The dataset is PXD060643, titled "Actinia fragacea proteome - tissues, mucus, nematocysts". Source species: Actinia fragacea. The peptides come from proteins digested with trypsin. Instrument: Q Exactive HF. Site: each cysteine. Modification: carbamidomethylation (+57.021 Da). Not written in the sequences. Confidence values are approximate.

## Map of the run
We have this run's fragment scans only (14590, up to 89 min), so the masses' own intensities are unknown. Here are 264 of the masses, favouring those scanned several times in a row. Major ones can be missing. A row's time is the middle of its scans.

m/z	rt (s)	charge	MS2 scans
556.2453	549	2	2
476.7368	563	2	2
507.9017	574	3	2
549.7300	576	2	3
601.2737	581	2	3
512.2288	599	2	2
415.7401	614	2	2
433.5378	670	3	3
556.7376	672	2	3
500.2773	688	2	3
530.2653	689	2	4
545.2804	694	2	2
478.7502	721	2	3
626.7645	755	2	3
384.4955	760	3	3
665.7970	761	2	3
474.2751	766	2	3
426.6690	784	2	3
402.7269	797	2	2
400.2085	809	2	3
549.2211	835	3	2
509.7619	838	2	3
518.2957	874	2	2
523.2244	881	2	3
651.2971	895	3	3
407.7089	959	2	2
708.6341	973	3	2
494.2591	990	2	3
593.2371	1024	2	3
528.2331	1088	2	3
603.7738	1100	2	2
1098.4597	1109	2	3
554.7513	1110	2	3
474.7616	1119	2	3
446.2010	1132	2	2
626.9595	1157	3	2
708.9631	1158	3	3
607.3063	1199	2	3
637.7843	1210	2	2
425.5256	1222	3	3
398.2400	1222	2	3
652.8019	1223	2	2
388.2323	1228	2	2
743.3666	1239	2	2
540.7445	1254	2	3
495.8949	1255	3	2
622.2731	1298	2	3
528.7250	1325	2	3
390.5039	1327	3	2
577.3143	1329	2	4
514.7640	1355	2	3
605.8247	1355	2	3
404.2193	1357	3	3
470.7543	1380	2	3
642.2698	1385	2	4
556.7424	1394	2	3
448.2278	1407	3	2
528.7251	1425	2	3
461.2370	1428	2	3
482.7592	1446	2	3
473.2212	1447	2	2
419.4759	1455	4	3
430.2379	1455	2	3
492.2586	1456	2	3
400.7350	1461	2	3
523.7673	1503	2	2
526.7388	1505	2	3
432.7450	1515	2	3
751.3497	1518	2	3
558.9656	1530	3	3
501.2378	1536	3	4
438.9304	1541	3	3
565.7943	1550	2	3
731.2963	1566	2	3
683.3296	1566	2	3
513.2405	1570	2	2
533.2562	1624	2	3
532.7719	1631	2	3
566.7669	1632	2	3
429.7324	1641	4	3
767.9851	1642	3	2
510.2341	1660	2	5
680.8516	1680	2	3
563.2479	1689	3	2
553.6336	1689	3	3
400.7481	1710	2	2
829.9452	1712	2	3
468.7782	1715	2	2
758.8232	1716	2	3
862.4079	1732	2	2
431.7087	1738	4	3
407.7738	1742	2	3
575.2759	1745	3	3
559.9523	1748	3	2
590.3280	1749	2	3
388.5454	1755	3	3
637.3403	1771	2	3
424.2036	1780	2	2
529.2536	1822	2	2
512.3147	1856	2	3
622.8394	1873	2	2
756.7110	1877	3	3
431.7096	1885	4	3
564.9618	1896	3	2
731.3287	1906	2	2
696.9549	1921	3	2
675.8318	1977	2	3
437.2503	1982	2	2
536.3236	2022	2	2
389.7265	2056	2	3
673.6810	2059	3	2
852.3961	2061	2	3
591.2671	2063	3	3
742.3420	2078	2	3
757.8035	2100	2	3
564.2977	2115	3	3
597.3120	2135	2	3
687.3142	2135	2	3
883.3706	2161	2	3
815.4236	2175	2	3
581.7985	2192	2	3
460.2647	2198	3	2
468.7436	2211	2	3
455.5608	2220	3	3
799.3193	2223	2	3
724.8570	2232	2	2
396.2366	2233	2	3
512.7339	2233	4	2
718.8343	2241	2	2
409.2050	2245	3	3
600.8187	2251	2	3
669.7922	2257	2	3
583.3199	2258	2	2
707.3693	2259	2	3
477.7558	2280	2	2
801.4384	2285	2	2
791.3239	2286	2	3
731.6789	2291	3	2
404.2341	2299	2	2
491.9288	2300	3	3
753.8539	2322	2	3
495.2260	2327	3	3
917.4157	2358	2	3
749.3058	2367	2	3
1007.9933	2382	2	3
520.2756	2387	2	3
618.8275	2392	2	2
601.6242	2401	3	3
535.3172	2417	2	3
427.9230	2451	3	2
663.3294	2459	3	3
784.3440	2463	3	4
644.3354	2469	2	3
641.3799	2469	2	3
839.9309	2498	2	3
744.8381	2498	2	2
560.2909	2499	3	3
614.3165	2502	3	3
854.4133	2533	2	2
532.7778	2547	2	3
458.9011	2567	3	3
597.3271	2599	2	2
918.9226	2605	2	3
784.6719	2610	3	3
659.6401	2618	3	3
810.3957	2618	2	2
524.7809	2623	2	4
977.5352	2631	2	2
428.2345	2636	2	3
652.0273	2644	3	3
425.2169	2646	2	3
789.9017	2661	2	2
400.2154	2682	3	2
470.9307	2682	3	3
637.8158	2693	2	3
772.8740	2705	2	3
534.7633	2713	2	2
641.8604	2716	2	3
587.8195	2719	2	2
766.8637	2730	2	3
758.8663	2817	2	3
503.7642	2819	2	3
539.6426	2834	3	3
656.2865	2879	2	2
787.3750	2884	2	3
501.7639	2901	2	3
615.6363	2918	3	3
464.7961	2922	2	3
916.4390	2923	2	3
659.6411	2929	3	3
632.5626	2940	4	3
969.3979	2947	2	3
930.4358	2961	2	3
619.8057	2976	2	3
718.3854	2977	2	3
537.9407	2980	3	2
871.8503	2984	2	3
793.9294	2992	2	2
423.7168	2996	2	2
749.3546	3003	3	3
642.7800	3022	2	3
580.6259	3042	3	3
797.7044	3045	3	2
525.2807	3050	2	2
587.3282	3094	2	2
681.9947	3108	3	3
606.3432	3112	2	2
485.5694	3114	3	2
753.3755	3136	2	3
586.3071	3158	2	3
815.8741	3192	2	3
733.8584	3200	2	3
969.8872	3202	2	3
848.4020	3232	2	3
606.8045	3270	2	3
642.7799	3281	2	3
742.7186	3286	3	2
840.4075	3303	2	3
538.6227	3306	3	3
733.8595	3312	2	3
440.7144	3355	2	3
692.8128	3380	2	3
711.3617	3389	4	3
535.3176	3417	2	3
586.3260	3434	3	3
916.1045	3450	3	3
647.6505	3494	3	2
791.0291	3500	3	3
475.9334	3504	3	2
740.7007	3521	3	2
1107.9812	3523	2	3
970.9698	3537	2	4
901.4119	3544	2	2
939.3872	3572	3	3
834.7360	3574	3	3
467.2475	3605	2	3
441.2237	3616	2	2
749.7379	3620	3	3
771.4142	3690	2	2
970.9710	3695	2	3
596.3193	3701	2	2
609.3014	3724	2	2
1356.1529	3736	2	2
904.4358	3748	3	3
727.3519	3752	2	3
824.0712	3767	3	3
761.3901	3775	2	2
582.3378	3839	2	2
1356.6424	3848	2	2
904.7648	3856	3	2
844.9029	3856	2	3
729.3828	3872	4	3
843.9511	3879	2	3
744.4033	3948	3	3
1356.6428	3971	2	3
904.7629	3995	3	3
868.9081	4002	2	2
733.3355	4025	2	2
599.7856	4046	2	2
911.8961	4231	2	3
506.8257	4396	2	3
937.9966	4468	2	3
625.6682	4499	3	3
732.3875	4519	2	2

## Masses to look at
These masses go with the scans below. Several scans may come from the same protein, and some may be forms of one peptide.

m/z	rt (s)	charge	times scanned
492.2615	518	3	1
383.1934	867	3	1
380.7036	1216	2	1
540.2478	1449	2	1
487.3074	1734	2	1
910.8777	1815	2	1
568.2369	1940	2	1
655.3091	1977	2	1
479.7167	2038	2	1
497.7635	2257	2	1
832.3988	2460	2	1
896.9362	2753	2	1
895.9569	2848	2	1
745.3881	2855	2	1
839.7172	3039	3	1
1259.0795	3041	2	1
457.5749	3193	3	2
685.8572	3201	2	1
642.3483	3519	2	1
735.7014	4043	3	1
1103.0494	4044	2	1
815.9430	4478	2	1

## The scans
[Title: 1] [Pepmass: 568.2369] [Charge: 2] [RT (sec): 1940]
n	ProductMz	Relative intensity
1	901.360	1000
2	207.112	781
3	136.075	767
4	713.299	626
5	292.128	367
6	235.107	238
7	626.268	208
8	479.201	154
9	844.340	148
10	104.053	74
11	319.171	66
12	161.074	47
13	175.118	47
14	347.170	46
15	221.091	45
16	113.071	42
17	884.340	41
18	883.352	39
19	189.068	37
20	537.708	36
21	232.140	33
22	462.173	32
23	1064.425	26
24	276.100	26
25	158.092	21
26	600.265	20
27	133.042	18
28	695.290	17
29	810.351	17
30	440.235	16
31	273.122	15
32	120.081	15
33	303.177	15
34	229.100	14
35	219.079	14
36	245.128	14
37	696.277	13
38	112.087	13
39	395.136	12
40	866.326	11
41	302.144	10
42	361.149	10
Interpreted peaks:
immonium M 104.053
immonium R-NH3 112.087
immonium F 120.081
immonium C(cam) 133.042
immonium Y 136.075
y1-NH3 158.092
int GM-CO 161.074
y1 175.118
int GM 189.068
a2 207.112
int MS 219.079
int YG 221.091
y2 232.140
b2 235.107
int GMS 276.100
b3 292.128
y3-NH3 302.144
y3 319.171
int SFC 395.136
y4-NH3 462.173
y4 479.201
y5 626.268
y6-H2O 695.290
y6-NH3 696.277
y6 713.299
y7 844.340
y8-H2O 883.352
y8-NH3 884.340
y8 901.360
y9 1064.425
Potential peptides:
1. AYGMSFCSGR - secure
Protein: Trefoil factor 2-like (LOC116305200, A0A6P8IY78, Actinia tenebrosa)

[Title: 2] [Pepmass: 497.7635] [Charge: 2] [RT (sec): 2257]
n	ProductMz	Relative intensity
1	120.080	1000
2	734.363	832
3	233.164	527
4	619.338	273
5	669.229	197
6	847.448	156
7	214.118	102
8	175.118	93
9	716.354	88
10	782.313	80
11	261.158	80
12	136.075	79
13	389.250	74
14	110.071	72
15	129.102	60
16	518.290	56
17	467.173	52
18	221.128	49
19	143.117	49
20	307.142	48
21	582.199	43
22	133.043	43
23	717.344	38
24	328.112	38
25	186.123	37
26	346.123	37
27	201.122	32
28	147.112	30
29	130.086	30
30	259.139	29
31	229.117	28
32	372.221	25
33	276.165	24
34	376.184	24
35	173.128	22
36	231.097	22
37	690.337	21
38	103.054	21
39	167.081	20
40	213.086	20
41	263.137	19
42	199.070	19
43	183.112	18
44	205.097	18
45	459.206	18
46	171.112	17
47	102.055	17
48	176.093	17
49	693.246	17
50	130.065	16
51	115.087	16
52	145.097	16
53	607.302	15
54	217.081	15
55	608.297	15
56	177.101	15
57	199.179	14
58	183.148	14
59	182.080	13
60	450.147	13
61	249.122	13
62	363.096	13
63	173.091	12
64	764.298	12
Interpreted peaks:
immonium E 102.055
immonium F 120.080
y1 175.118
int DT-H2O 199.070
int LD-CO 201.122
int TE-H2O 213.086
int DT 217.081
int LD 229.117
int TE 231.097
a2 233.164
y2-NH3 259.139
b2 261.158
y2 276.165
int DTE-H2O 328.112
int DTE 346.123
y3-NH3 372.221
b3 376.184
y3 389.250
int LDTE 459.206
y4 518.290
y5 619.338
y6-H2O 716.354
y6-NH3 717.344
y6 734.363
y7 847.448
Potential peptides:
1. FLDTELTR - secure
Protein: Protein LONG AFTER FAR-RED 3-like (LOC116297301, A0A6P8I8H4, Actinia tenebrosa)

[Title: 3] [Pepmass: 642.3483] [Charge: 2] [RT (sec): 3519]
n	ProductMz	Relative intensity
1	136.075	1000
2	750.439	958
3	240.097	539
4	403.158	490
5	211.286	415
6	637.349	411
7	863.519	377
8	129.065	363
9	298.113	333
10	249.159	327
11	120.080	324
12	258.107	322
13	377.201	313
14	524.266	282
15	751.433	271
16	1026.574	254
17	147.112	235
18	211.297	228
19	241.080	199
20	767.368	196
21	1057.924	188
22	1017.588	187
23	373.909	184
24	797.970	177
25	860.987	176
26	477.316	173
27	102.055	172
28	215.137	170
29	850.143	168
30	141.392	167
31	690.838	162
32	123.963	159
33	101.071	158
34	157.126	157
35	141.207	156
Interpreted peaks:
immonium Q 101.071
a1 102.055
immonium F 120.080
immonium Y 136.075
y1 147.112
b2-H2O 240.097
b2-NH3 241.080
b2 258.107
y3 377.201
b3-H2O 403.158
y4 524.266
y5 637.349
y6 750.439
y7 863.519
y8 1026.574
Potential peptides:
1. EQYIILFTEK - secure
Protein: Signal transducer and activator of transcription (LOC116286281, A0A6P8H7A5, Actinia tenebrosa)

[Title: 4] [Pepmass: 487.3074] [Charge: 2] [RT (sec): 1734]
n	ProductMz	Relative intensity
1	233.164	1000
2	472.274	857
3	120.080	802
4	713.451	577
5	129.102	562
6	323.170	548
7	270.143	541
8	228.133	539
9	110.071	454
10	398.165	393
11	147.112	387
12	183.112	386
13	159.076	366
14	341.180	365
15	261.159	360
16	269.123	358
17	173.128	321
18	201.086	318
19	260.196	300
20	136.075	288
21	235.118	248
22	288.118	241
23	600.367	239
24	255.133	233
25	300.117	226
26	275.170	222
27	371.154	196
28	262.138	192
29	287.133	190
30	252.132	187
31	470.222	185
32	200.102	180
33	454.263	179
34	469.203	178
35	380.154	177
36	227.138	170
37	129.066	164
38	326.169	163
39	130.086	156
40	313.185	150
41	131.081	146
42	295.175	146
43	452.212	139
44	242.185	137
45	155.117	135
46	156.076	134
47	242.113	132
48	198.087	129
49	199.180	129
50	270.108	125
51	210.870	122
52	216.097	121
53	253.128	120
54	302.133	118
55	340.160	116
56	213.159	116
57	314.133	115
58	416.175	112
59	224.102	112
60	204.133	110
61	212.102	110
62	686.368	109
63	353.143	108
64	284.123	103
Interpreted peaks:
immonium F 120.080
y1-H2O 129.102
y1-NH3 130.086
y1 147.112
a2 233.164
b2 261.159
y2 262.138
int PID 326.169
y4-H2O 454.263
y4 472.274
y5 600.367
y6 713.451
Potential peptides:
1. FIIKPIDK - probable
Protein: a variant or close relative of Radixin-like (LOC116303168, A0A6P8IQI0, Actinia tenebrosa)

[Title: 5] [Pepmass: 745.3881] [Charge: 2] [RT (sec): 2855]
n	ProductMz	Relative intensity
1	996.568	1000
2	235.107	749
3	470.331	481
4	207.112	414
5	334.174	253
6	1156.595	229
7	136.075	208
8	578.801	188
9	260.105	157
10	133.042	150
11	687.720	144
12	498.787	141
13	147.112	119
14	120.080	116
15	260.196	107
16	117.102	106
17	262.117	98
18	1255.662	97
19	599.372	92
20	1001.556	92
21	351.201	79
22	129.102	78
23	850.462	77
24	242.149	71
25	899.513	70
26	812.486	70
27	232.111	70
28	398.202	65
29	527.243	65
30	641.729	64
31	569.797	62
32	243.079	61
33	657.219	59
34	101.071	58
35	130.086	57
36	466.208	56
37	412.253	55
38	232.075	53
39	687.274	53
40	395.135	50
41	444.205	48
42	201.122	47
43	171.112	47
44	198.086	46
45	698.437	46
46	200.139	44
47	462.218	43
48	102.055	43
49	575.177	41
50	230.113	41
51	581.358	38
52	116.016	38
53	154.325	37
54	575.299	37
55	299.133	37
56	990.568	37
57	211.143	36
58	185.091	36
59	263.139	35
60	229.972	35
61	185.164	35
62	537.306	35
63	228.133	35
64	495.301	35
Interpreted peaks:
immonium E 102.055
y1-H2O 129.102
y1-NH3 130.086
immonium C(cam) 133.042
immonium Y 136.075
y1 147.112
int PS 185.091
a2 207.112
int PL 211.143
int VC-CO 232.111
b2 235.107
int VC 260.105
y2 260.196
int YV 263.139
int PSN 299.133
b3 334.174
int PSNV 398.202
y4 470.331
y9++ 498.787
int PSNVE 527.243
y10-H2O++ 569.797
y10++ 578.801
y5-H2O 581.358
y5 599.372
y6 698.437
y7 812.486
y8 899.513
y9 996.568
y10 1156.595
y11 1255.662
Potential peptides:
1. AYVCPSNVEPLLK - secure
Protein: Nicotinate phosphoribosyltransferase (LOC116290418, A0A6P8HA28, Actinia tenebrosa)

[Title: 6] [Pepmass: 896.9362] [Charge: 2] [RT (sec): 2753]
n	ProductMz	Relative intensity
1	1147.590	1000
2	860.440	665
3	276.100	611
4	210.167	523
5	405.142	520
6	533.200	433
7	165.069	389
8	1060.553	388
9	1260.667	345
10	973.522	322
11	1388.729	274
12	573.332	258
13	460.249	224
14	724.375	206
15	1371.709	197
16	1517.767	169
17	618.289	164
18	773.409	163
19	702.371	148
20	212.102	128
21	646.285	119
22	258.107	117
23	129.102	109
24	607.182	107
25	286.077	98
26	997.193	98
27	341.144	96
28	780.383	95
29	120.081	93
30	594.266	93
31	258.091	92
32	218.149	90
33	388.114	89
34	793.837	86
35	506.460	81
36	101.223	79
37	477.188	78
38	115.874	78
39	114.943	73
Interpreted peaks:
y1-H2O 129.102
b2-CH4SO 212.102
y2 218.149
b2-H2O 258.091
int QE 258.107
b2 276.100
b3-CH4SO 341.144
b3-NH3 388.114
b3 405.142
y4 460.249
b4 533.200
y5 573.332
a5 618.289
b5 646.285
y6 702.371
y7 773.409
y8 860.440
y9 973.522
y10 1060.553
y11 1147.590
y12 1260.667
y13-NH3 1371.709
y13 1388.729
y14 1517.767
Potential peptides:
1. M[Oxidation]QEQLSSLSAELNQAK - probable
Protein: Radixin-like (LOC116303168, A0A6P8IQI0, Actinia tenebrosa)

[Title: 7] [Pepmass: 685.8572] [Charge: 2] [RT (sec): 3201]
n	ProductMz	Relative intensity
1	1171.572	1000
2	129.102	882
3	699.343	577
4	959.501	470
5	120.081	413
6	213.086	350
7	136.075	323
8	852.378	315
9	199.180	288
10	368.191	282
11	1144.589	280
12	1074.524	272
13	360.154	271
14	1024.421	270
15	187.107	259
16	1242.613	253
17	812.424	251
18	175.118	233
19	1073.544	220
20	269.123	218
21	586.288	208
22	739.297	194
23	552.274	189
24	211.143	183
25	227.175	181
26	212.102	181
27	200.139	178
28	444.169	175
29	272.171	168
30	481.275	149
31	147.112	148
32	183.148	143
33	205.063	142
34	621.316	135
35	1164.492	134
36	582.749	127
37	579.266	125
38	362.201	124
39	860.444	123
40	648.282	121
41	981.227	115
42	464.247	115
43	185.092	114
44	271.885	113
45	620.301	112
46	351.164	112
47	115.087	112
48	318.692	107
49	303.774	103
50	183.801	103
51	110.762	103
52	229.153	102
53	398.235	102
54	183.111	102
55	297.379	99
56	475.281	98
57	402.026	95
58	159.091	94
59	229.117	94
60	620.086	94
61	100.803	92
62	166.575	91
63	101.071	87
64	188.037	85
Interpreted peaks:
immonium F 120.081
y1 175.118
b2-NH3 183.111
b2 200.139
int PDF 360.154
y4 552.274
y9++ 586.288
int PDFIF 620.301
y5 699.343
y6 812.424
y7 959.501
y8 1074.524
y9 1171.572
y10 1242.613
Potential peptides:
1. KAPDFIFFTER - secure
Protein: Radixin-like (LOC116303168, A0A6P8IQI0, Actinia tenebrosa)

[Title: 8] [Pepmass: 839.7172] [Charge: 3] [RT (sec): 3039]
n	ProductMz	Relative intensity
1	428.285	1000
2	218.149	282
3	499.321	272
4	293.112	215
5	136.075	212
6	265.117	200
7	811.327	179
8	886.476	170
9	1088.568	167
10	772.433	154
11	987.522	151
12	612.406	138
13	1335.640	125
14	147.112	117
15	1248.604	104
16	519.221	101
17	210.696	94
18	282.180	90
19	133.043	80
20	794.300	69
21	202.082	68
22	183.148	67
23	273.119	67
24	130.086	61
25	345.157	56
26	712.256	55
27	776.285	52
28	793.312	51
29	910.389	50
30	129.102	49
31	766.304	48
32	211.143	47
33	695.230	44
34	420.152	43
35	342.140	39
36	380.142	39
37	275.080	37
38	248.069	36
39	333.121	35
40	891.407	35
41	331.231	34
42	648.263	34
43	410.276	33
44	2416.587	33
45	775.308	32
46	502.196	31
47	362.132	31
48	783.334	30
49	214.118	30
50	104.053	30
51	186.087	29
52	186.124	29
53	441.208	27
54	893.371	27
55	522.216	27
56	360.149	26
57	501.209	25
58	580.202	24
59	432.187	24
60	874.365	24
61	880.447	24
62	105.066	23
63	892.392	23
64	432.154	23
Interpreted peaks:
immonium M 104.053
y1-H2O 129.102
y1-NH3 130.086
immonium C(cam) 133.043
immonium Y 136.075
y1 147.112
int PI-CO 183.148
int NA 186.087
int NV-CO 186.124
int SN 202.082
int PI 211.143
int NV 214.118
y2 218.149
int SC 248.069
a2 265.117
int SNA 273.119
int NC 275.080
int LAP 282.180
b2 293.112
y3 331.231
int SMN 333.121
int MNV 345.157
int SNAS 360.149
b3-H2O 362.132
b3 380.142
y4-H2O 410.276
int SSMN 420.152
y4 428.285
int SMNV 432.187
y5 499.321
b5-H2O 580.202
y6 612.406
b6-NH3 695.230
b6 712.256
y7 772.433
a7 783.334
b7-H2O 793.312
b7-NH3 794.300
b7 811.327
y8 886.476
b8-H2O 892.392
b8-NH3 893.371
b8 910.389
y9 987.522
y10 1088.568
y11 1248.604
y12 1335.640
Potential peptides:
1. YESSMNVVSNASCTTNCLAPIAK - secure
Protein: Glyceraldehyde-3-phosphate dehydrogenase (LOC116300146, A0A6P8I9T7, Actinia tenebrosa)

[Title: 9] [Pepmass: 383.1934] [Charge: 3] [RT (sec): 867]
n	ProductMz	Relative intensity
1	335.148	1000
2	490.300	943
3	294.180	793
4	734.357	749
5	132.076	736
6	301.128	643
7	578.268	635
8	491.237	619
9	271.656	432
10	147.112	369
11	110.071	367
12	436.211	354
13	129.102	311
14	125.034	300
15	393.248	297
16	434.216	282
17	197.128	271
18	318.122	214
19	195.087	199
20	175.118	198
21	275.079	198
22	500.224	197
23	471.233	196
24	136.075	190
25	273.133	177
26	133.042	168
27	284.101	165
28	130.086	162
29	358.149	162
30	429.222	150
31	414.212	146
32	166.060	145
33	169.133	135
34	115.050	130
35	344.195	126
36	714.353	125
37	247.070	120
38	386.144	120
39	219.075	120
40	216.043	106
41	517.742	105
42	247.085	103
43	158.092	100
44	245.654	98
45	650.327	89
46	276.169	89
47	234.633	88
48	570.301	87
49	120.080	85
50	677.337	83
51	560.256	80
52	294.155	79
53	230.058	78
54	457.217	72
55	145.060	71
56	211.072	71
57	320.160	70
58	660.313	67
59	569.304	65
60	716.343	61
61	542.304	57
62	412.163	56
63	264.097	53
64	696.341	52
Interpreted peaks:
immonium H 110.071
immonium C(cam) 133.042
immonium Y 136.075
y1-NH3 158.092
y1 175.118
int HGV 294.155
y2-NH3 318.122
y2 335.148
int YHG 358.149
b3 414.212
y3 434.216
y8++ 436.211
int YHGV 457.217
b4 471.233
y4 491.237
y9++ 517.742
a5 542.304
y5-H2O 560.256
b5 570.301
y5 578.268
y6-NH3 660.313
y6 677.337
b7-H2O 696.341
b7 714.353
y7-H2O 716.343
y7 734.357
Potential peptides:
1. IYHGVSGVCR - secure
Protein: Trefoil factor 2-like (LOC116305200, A0A6P8IY78, Actinia tenebrosa)

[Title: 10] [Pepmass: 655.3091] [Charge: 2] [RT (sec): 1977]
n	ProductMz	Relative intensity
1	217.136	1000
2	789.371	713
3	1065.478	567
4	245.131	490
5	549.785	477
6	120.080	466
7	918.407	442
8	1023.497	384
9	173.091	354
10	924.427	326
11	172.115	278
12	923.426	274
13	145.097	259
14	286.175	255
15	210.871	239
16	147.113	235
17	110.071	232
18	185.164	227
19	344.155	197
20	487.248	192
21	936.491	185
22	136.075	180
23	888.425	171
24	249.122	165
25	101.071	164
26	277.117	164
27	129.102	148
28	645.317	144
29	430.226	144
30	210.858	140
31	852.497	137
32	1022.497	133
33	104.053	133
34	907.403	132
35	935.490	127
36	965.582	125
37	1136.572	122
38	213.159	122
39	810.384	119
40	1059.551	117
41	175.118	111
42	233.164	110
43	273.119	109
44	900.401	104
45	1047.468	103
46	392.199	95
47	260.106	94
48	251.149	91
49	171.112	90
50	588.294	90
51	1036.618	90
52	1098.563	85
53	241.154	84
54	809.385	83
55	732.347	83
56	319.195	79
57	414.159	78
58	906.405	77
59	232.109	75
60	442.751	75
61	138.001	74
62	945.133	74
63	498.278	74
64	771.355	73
Interpreted peaks:
immonium M 104.053
immonium F 120.080
y1-H2O 129.102
y1 147.113
a2 217.136
b2 245.131
int FE-CO 249.122
int FE 277.117
b3 392.199
y4 430.226
y5 487.248
y6 588.294
y7 645.317
y8 732.347
y9-H2O 771.355
y9 789.371
y10-H2O 900.401
y10 918.407
y11-H2O 1047.468
y11 1065.478
Potential peptides:
1. MLFEGSGTGPGEK - secure
Protein: V-type proton ATPase subunit (LOC116298572, A0A6P8ICU1, Actinia tenebrosa)

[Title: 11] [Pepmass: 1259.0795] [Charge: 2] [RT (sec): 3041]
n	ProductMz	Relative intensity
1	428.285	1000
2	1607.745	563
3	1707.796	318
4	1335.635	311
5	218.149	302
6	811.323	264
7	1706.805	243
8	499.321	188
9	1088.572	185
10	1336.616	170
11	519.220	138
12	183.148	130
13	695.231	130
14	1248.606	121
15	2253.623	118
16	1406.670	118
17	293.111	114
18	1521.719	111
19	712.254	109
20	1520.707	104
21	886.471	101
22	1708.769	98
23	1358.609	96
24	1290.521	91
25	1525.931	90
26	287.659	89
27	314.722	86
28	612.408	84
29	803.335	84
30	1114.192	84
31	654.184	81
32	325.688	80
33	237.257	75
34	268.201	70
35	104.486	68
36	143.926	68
Same neutral mass as scan 8, in a different charge state and at about the same time. Recurring here: scan 8's y2, y4, y5, y6, y8, y10, y11 and y12.
Interpreted peaks:
y2 218.149
b2 293.111
y4 428.285
y5 499.321
y6 612.408
b6-NH3 695.231
b6 712.254
b7 811.323
y8 886.471
y10 1088.572
y11 1248.606
y12 1335.635
y13 1406.670
y14 1520.707
y14 isotope 1521.719
y15 1607.745
y16 1706.805
y16 isotope 1707.796
Potential peptides:
1. YESSMNVVSNASCTTNCLAPIAK - secure
Protein: Glyceraldehyde-3-phosphate dehydrogenase (LOC116300146, A0A6P8I9T7, Actinia tenebrosa)

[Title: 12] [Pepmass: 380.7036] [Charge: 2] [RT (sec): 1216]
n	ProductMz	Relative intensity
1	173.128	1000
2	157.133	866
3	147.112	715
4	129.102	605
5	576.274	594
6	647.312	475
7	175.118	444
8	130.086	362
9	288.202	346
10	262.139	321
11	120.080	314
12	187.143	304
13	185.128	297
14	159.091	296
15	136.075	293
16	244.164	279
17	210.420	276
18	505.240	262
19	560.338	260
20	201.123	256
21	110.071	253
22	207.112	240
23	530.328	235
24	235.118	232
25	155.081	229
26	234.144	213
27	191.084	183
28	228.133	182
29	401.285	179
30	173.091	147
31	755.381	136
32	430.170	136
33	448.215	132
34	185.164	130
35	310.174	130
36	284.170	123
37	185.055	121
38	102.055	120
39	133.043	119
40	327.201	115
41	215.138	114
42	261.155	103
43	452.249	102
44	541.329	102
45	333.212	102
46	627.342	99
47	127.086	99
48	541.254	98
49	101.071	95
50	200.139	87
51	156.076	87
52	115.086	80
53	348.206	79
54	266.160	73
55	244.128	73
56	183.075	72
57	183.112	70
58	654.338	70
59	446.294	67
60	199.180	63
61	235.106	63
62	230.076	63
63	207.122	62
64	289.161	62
Interpreted peaks:
y1-H2O 129.102
y1-NH3 130.086
y1 147.112
a2 157.133
immonium W 159.091
b2 185.128
y2-H2O 244.128
y2 262.139
int AGWD 430.170
y3 448.215
y4 505.240
y5 576.274
y6 647.312
Potential peptides:
1. LAAGWDK - secure
Protein: Nicotinate phosphoribosyltransferase (LOC116290418, A0A6P8HA28, Actinia tenebrosa)

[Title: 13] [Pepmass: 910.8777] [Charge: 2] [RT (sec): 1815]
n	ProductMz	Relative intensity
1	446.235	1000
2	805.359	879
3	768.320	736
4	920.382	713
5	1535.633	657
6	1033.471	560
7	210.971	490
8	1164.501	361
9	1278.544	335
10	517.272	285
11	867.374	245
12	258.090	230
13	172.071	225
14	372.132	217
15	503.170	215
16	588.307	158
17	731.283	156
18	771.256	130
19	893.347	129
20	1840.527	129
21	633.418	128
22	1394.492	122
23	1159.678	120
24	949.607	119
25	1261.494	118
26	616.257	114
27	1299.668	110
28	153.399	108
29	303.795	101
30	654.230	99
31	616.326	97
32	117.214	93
Interpreted peaks:
b2 172.071
int PC 258.090
int NPC 372.132
y4 446.235
int PCNM 503.170
y5 517.272
y6 588.307
int PCNMI 616.257
int PCNMID 731.283
y14++ 768.320
b7-NH3 771.256
y8 805.359
y9 920.382
y10 1033.471
y11 1164.501
y12 1278.544
y14 1535.633
Potential peptides:
1. NGNPCNMIDGCAAPSSR - secure
Protein: Uncharacterized protein LOC116302668 (LOC116302668, A0A6P8IM20, Actinia tenebrosa)

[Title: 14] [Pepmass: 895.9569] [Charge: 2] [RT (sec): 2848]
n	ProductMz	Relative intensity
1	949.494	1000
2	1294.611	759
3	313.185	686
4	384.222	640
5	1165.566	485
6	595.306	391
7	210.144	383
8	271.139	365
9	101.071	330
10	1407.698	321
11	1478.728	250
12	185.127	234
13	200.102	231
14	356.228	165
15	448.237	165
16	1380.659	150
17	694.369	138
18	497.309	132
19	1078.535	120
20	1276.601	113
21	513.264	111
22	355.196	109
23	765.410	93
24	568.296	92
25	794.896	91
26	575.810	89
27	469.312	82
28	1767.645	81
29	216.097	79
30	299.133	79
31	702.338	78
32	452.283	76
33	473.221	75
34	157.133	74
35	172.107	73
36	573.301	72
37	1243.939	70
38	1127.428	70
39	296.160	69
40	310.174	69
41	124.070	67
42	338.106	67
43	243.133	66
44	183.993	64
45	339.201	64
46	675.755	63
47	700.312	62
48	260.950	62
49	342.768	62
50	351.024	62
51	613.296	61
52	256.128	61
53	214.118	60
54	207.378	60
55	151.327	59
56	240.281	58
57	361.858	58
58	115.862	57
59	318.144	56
Interpreted peaks:
immonium Q 101.071
a2 157.133
b2 185.127
int AQA 271.139
b3-NH3 296.160
b3 313.185
a4 356.228
b4 384.222
a5 469.312
b5 497.309
y13-H2O++ 794.896
y9 1165.566
y10-H2O 1276.601
y10 1294.611
y11 1407.698
y12 1478.728
Potential peptides:
1. LAQALEMENVM[Oxidation]LEKR - favoured
2. LAQALEM[Oxidation]ENVMLEKR - outside chance
Protein: Uncharacterized protein LOC116306087 (LOC116306087, A0A6P8J2X4, Actinia tenebrosa), if the peptide is right

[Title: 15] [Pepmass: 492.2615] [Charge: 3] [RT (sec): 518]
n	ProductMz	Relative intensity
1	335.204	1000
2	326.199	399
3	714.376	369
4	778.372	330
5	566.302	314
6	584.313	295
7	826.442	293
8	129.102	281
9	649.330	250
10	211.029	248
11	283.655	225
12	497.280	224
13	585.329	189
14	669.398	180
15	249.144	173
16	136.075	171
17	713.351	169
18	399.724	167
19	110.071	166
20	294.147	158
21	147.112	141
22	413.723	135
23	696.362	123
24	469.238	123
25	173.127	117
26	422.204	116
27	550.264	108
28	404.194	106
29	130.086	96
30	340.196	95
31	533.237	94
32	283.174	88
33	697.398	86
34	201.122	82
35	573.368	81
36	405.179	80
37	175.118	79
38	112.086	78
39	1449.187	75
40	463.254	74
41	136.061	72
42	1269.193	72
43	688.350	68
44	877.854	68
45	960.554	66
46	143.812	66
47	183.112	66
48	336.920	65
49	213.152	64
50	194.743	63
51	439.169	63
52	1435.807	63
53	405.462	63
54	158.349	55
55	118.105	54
Interpreted peaks:
immonium R-NH3 112.086
y1-H2O 129.102
y1-NH3 130.086
y1 147.112
b4++ 249.144
b5-H2O++ 283.655
y2 294.147
b6-H2O++ 340.196
y3-H2O 404.194
y3-NH3 405.179
b7++ 413.723
y3 422.204
b8++ 463.254
b4 497.280
y4-NH3 533.237
y4 550.264
b5-H2O 566.302
b5 584.313
y5-CH4SO 585.329
y5 649.330
a6 669.398
b6 697.398
y6-CH4SO 714.376
y6 778.372
b7 826.442
Potential peptides:
1. RKPDSIEVQQM[Oxidation]K - secure
Protein: Radixin-like (LOC116303168, A0A6P8IQI0, Actinia tenebrosa)

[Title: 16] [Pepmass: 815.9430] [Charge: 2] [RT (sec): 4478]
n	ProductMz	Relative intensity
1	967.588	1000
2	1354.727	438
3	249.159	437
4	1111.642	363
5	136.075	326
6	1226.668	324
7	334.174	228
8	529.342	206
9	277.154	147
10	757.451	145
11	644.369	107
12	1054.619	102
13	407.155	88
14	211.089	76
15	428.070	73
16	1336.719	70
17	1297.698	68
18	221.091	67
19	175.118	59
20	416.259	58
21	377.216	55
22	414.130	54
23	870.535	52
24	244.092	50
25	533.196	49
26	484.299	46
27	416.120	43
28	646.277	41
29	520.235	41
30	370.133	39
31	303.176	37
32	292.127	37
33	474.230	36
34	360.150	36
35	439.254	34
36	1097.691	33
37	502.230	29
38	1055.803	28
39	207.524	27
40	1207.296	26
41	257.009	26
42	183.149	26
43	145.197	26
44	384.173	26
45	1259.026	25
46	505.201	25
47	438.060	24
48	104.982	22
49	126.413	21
Interpreted peaks:
immonium Y 136.075
y1 175.118
int YG 221.091
int GAD 244.092
a2 249.159
b2 277.154
int YGA 292.127
y2 303.176
b3 334.174
int YGAD 407.155
y3 416.259
int PLLD 439.254
y8++ 484.299
b5-H2O 502.230
b5 520.235
y4 529.342
y5 644.369
b7-H2O 646.277
y6 757.451
y7 870.535
y8 967.588
y9 1054.619
y10 1111.642
y11 1226.668
y12 1297.698
y13-H2O 1336.719
y13 1354.727
Potential peptides:
1. LYGADGSPLLDLLQR - secure
Protein: Nicotinate phosphoribosyltransferase (LOC116290418, A0A6P8HA28, Actinia tenebrosa)

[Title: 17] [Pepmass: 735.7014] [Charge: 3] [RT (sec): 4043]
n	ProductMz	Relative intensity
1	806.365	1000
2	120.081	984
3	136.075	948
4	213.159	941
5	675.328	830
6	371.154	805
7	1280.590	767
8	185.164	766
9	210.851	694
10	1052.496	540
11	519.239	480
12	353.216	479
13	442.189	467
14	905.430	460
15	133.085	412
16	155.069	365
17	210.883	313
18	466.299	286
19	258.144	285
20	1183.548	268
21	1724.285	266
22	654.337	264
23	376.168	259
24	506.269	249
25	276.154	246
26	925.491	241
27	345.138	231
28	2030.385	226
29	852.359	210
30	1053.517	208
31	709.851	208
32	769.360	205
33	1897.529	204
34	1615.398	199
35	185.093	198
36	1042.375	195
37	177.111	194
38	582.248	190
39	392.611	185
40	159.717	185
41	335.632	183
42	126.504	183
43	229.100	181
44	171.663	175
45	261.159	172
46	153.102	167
Interpreted peaks:
immonium F 120.081
int PS 185.093
a2 185.164
b2 213.159
int PM 229.100
y2-H2O 258.144
y2 276.154
int SADA 345.138
int PSAD 371.154
int PMF 376.168
int PSADA 442.189
b5-H2O 466.299
y4 519.239
y6 675.328
y14++ 769.360
y7 806.365
y8 905.430
b10 925.491
y9 1052.496
y20++ 1053.517
y10 1183.548
y11 1280.590
Potential peptides:
1. VIISAPSADAPMFVMGVNEEK - secure
Protein: Glyceraldehyde-3-phosphate dehydrogenase (LOC116300146, A0A6P8I9T7, Actinia tenebrosa)

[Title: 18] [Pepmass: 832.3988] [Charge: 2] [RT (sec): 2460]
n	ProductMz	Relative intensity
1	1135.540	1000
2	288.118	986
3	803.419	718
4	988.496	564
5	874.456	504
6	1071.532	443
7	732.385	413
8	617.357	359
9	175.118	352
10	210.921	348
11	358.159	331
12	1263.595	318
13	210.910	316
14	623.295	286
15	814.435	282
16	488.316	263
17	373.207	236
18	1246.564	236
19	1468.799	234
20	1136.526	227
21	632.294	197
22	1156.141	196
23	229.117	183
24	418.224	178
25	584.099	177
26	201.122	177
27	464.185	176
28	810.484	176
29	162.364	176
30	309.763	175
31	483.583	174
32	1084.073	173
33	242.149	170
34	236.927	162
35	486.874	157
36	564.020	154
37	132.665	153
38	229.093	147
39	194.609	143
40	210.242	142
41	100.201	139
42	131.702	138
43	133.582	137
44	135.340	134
Interpreted peaks:
y1 175.118
int SL 201.122
int DL 229.117
int LQ 242.149
b3 288.118
y4 488.316
y5 617.357
y11-H2O++ 623.295
y11++ 632.294
y6 732.385
y7 803.419
y8 874.456
y9 988.496
y10-CH4SO 1071.532
y10 1135.540
y11-NH3 1246.564
y11 1263.595
Potential peptides:
1. TADLQM[Oxidation]NAADESLLR - secure
Protein: Radixin-like (LOC116303168, A0A6P8IQI0, Actinia tenebrosa)

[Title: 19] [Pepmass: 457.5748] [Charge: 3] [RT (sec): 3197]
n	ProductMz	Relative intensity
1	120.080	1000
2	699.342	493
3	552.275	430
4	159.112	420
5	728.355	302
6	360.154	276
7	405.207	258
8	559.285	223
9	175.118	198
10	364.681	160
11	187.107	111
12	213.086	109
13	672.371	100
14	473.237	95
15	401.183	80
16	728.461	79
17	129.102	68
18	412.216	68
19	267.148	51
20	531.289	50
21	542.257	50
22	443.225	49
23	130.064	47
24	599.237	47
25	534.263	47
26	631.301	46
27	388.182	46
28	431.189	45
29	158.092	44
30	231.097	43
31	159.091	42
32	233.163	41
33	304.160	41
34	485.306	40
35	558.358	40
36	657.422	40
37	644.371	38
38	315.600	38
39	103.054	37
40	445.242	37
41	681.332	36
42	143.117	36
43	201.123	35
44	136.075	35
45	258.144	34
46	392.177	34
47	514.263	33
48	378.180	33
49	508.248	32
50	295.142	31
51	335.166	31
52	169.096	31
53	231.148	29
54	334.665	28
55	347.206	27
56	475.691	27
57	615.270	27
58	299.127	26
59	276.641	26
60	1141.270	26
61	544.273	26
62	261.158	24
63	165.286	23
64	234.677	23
Same neutral mass as scan 7, at another charge and at about the same time. Recurring here: scan 7's y1, y4 and y5.
Interpreted peaks:
immonium F 120.080
y1-NH3 158.092
int AP 169.096
y1 175.118
int PD 213.086
int TE 231.097
int FI-CO 233.163
int FI 261.158
int FF-CO 267.148
y4++ 276.641
int FF 295.142
y2 304.160
int PDF 360.154
y3-NH3 388.182
y3 405.207
b4 412.216
int APDF 431.189
int PDFI 473.237
a5 531.289
y4-H2O 534.263
b5-NH3 542.257
y4 552.275
b5 559.285
a6 644.371
b6 672.371
y5-H2O 681.332
y5 699.342
Potential peptides:
1. KAPDFIFFTER - secure
Protein: Radixin-like (LOC116303168, A0A6P8IQI0, Actinia tenebrosa)

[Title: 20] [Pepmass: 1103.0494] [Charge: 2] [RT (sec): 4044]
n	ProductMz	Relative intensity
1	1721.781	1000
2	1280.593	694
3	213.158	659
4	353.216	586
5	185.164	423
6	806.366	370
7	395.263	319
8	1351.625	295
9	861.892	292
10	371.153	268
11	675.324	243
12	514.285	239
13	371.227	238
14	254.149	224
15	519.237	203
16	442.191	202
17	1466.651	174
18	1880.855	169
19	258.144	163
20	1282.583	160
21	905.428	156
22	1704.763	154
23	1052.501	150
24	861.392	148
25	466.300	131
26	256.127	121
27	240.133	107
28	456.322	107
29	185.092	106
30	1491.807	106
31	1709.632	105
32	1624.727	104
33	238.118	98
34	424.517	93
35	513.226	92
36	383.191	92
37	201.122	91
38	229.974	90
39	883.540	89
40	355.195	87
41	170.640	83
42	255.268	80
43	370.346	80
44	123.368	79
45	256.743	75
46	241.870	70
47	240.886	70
Same neutral mass as scan 17, in a different charge state and at about the same time. The peaks in common include that scan's b2, y4, y6, y7, y8, y9 and y11.
Interpreted peaks:
int PS 185.092
a2 185.164
int IS 201.122
b2 213.158
int SAP-H2O 238.118
int SAP 256.127
y2-H2O 258.144
int PSAD 371.153
b4-H2O 395.263
int PSADA 442.191
b5-H2O 466.300
y4 519.237
y6 675.324
y7 806.366
y16++ 861.392
y16++ isotope 861.892
y8 905.428
y9 1052.501
y11 1280.593
y12 1351.625
y13 1466.651
y15 1624.727
y16-NH3 1704.763
y16 1721.781
Potential peptides:
1. VIISAPSADAPMFVMGVNEEK - secure
Protein: Glyceraldehyde-3-phosphate dehydrogenase (LOC116300146, A0A6P8I9T7, Actinia tenebrosa)

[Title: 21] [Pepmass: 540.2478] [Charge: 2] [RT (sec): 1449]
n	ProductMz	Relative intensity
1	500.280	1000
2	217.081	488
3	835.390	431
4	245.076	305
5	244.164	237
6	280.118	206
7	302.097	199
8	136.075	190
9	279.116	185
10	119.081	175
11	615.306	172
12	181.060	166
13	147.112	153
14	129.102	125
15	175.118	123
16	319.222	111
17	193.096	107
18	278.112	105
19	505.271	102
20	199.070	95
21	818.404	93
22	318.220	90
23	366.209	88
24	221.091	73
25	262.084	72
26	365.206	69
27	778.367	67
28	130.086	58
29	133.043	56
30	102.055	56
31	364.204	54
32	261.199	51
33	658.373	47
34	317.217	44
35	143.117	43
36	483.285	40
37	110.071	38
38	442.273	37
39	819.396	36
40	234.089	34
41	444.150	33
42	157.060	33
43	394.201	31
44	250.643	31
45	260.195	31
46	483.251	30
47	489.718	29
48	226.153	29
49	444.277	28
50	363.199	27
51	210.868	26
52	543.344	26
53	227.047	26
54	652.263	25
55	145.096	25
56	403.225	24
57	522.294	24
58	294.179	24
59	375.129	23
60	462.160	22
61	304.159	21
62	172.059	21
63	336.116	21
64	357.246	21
Interpreted peaks:
y1-H2O 129.102
y1-NH3 130.086
immonium C(cam) 133.043
y1 147.112
y2-H2O 226.153
a2 234.089
y2 244.164
b2 262.084
y3 357.246
y4 444.277
y8++ 489.718
y5 543.344
y6 658.373
y7 818.404
Potential peptides:
1. TCCDVSLPK - probable
Protein: Protein LONG AFTER FAR-RED 3-like (LOC116297301, A0A6P8I8H4, Actinia tenebrosa)

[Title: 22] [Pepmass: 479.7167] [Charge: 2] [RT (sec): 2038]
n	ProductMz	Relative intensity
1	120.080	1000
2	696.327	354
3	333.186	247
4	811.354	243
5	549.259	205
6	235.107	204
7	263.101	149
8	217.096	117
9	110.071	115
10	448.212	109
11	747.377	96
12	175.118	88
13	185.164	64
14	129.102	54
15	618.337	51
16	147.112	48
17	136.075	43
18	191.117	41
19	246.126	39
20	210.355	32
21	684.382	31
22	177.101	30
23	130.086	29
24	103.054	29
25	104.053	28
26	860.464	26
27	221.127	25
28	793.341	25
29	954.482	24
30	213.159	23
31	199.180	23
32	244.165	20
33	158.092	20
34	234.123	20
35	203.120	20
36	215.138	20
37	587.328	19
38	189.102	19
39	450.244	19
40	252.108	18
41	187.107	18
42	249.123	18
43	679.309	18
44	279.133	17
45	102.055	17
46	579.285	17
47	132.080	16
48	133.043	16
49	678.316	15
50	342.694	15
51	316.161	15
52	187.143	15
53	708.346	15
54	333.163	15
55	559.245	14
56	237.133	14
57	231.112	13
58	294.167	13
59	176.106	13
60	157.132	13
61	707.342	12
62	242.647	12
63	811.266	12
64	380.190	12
Interpreted peaks:
immonium F 120.080
y1-NH3 158.092
y1 175.118
int FT-CO 221.127
int FT-H2O 231.112
a2 235.107
int FT 249.123
b2 263.101
y3-NH3 316.161
y3 333.186
y4 448.212
y5 549.259
y6-H2O 678.316
y6 696.327
y7-H2O 793.341
y7 811.354
Potential peptides:
1. FDFTDGTR - secure
Protein: Uncharacterized protein LOC116289889 (LOC116289889, A0A6P8HJ35, Actinia tenebrosa)

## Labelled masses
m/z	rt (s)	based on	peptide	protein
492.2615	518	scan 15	RKPDSIEVQQM[Oxidation]K	Radixin-like (A0A6P8IQI0)
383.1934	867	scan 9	IYHGVSGVCR	Trefoil factor 2-like (A0A6P8IY78)
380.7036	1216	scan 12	LAAGWDK	Nicotinate phosphoribosyltransferase (A0A6P8HA28)
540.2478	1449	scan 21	TCCDVSLPK	Protein LONG AFTER FAR-RED 3-like (A0A6P8I8H4)
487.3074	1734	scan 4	FIIKPIDK	a variant or close relative of Radixin-like (A0A6P8IQI0)
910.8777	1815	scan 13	NGNPCNMIDGCAAPSSR	Uncharacterized protein LOC116302668 (A0A6P8IM20)
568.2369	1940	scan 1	AYGMSFCSGR	Trefoil factor 2-like (A0A6P8IY78)
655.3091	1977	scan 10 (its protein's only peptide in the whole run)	MLFEGSGTGPGEK	V-type proton ATPase subunit (A0A6P8ICU1) (rests on one peptide)
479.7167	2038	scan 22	FDFTDGTR	Uncharacterized protein LOC116289889 (A0A6P8HJ35)
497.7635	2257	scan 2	FLDTELTR	Protein LONG AFTER FAR-RED 3-like (A0A6P8I8H4)
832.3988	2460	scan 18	TADLQM[Oxidation]NAADESLLR	Radixin-like (A0A6P8IQI0)
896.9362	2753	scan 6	M[Oxidation]QEQLSSLSAELNQAK	Radixin-like (A0A6P8IQI0)
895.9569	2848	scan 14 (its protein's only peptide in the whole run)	LAQALEMENVM[Oxidation]LEKR (uncertain)	Uncharacterized protein LOC116306087 (A0A6P8J2X4), if the peptide is right (rests on one peptide)
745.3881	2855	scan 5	AYVCPSNVEPLLK	Nicotinate phosphoribosyltransferase (A0A6P8HA28)
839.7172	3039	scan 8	YESSMNVVSNASCTTNCLAPIAK	Glyceraldehyde-3-phosphate dehydrogenase (A0A6P8I9T7)
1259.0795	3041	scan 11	YESSMNVVSNASCTTNCLAPIAK	Glyceraldehyde-3-phosphate dehydrogenase (A0A6P8I9T7)
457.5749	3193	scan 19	KAPDFIFFTER	Radixin-like (A0A6P8IQI0)
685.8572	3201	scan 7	KAPDFIFFTER	Radixin-like (A0A6P8IQI0)
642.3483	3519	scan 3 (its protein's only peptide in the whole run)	EQYIILFTEK	Signal transducer and activator of transcription (A0A6P8H7A5) (rests on one peptide)
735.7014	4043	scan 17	VIISAPSADAPMFVMGVNEEK	Glyceraldehyde-3-phosphate dehydrogenase (A0A6P8I9T7)
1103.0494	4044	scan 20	VIISAPSADAPMFVMGVNEEK	Glyceraldehyde-3-phosphate dehydrogenase (A0A6P8I9T7)
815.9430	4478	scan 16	LYGADGSPLLDLLQR	Nicotinate phosphoribosyltransferase (A0A6P8HA28)

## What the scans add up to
- Scans 1 and 9: 2 peptides of Trefoil factor 2-like (LOC116305200, A0A6P8IY78, Actinia tenebrosa). These scans cover residues 133-142 and 152-161 of its 171 residues.
- Scans 2 and 21: 2 peptides of Protein LONG AFTER FAR-RED 3-like (LOC116297301, A0A6P8I8H4, Actinia tenebrosa). These scans cover residues 310-318 and 357-364 of its 601 residues.
- Scans 4, 6, 7, 15, 18 and 19: 5 peptides of Radixin-like (LOC116303168, A0A6P8IQI0, Actinia tenebrosa) or of its close relatives.
- Scans 5, 12 and 16: 3 peptides of Nicotinate phosphoribosyltransferase (LOC116290418, A0A6P8HA28, Actinia tenebrosa). These scans cover residues 152-158, 421-435 and 459-471 of its 539 residues.
- Scans 8, 11, 17 and 20: 2 peptides of Glyceraldehyde-3-phosphate dehydrogenase (LOC116300146, A0A6P8I9T7, Actinia tenebrosa). These scans cover residues 118-161 of its 335 residues.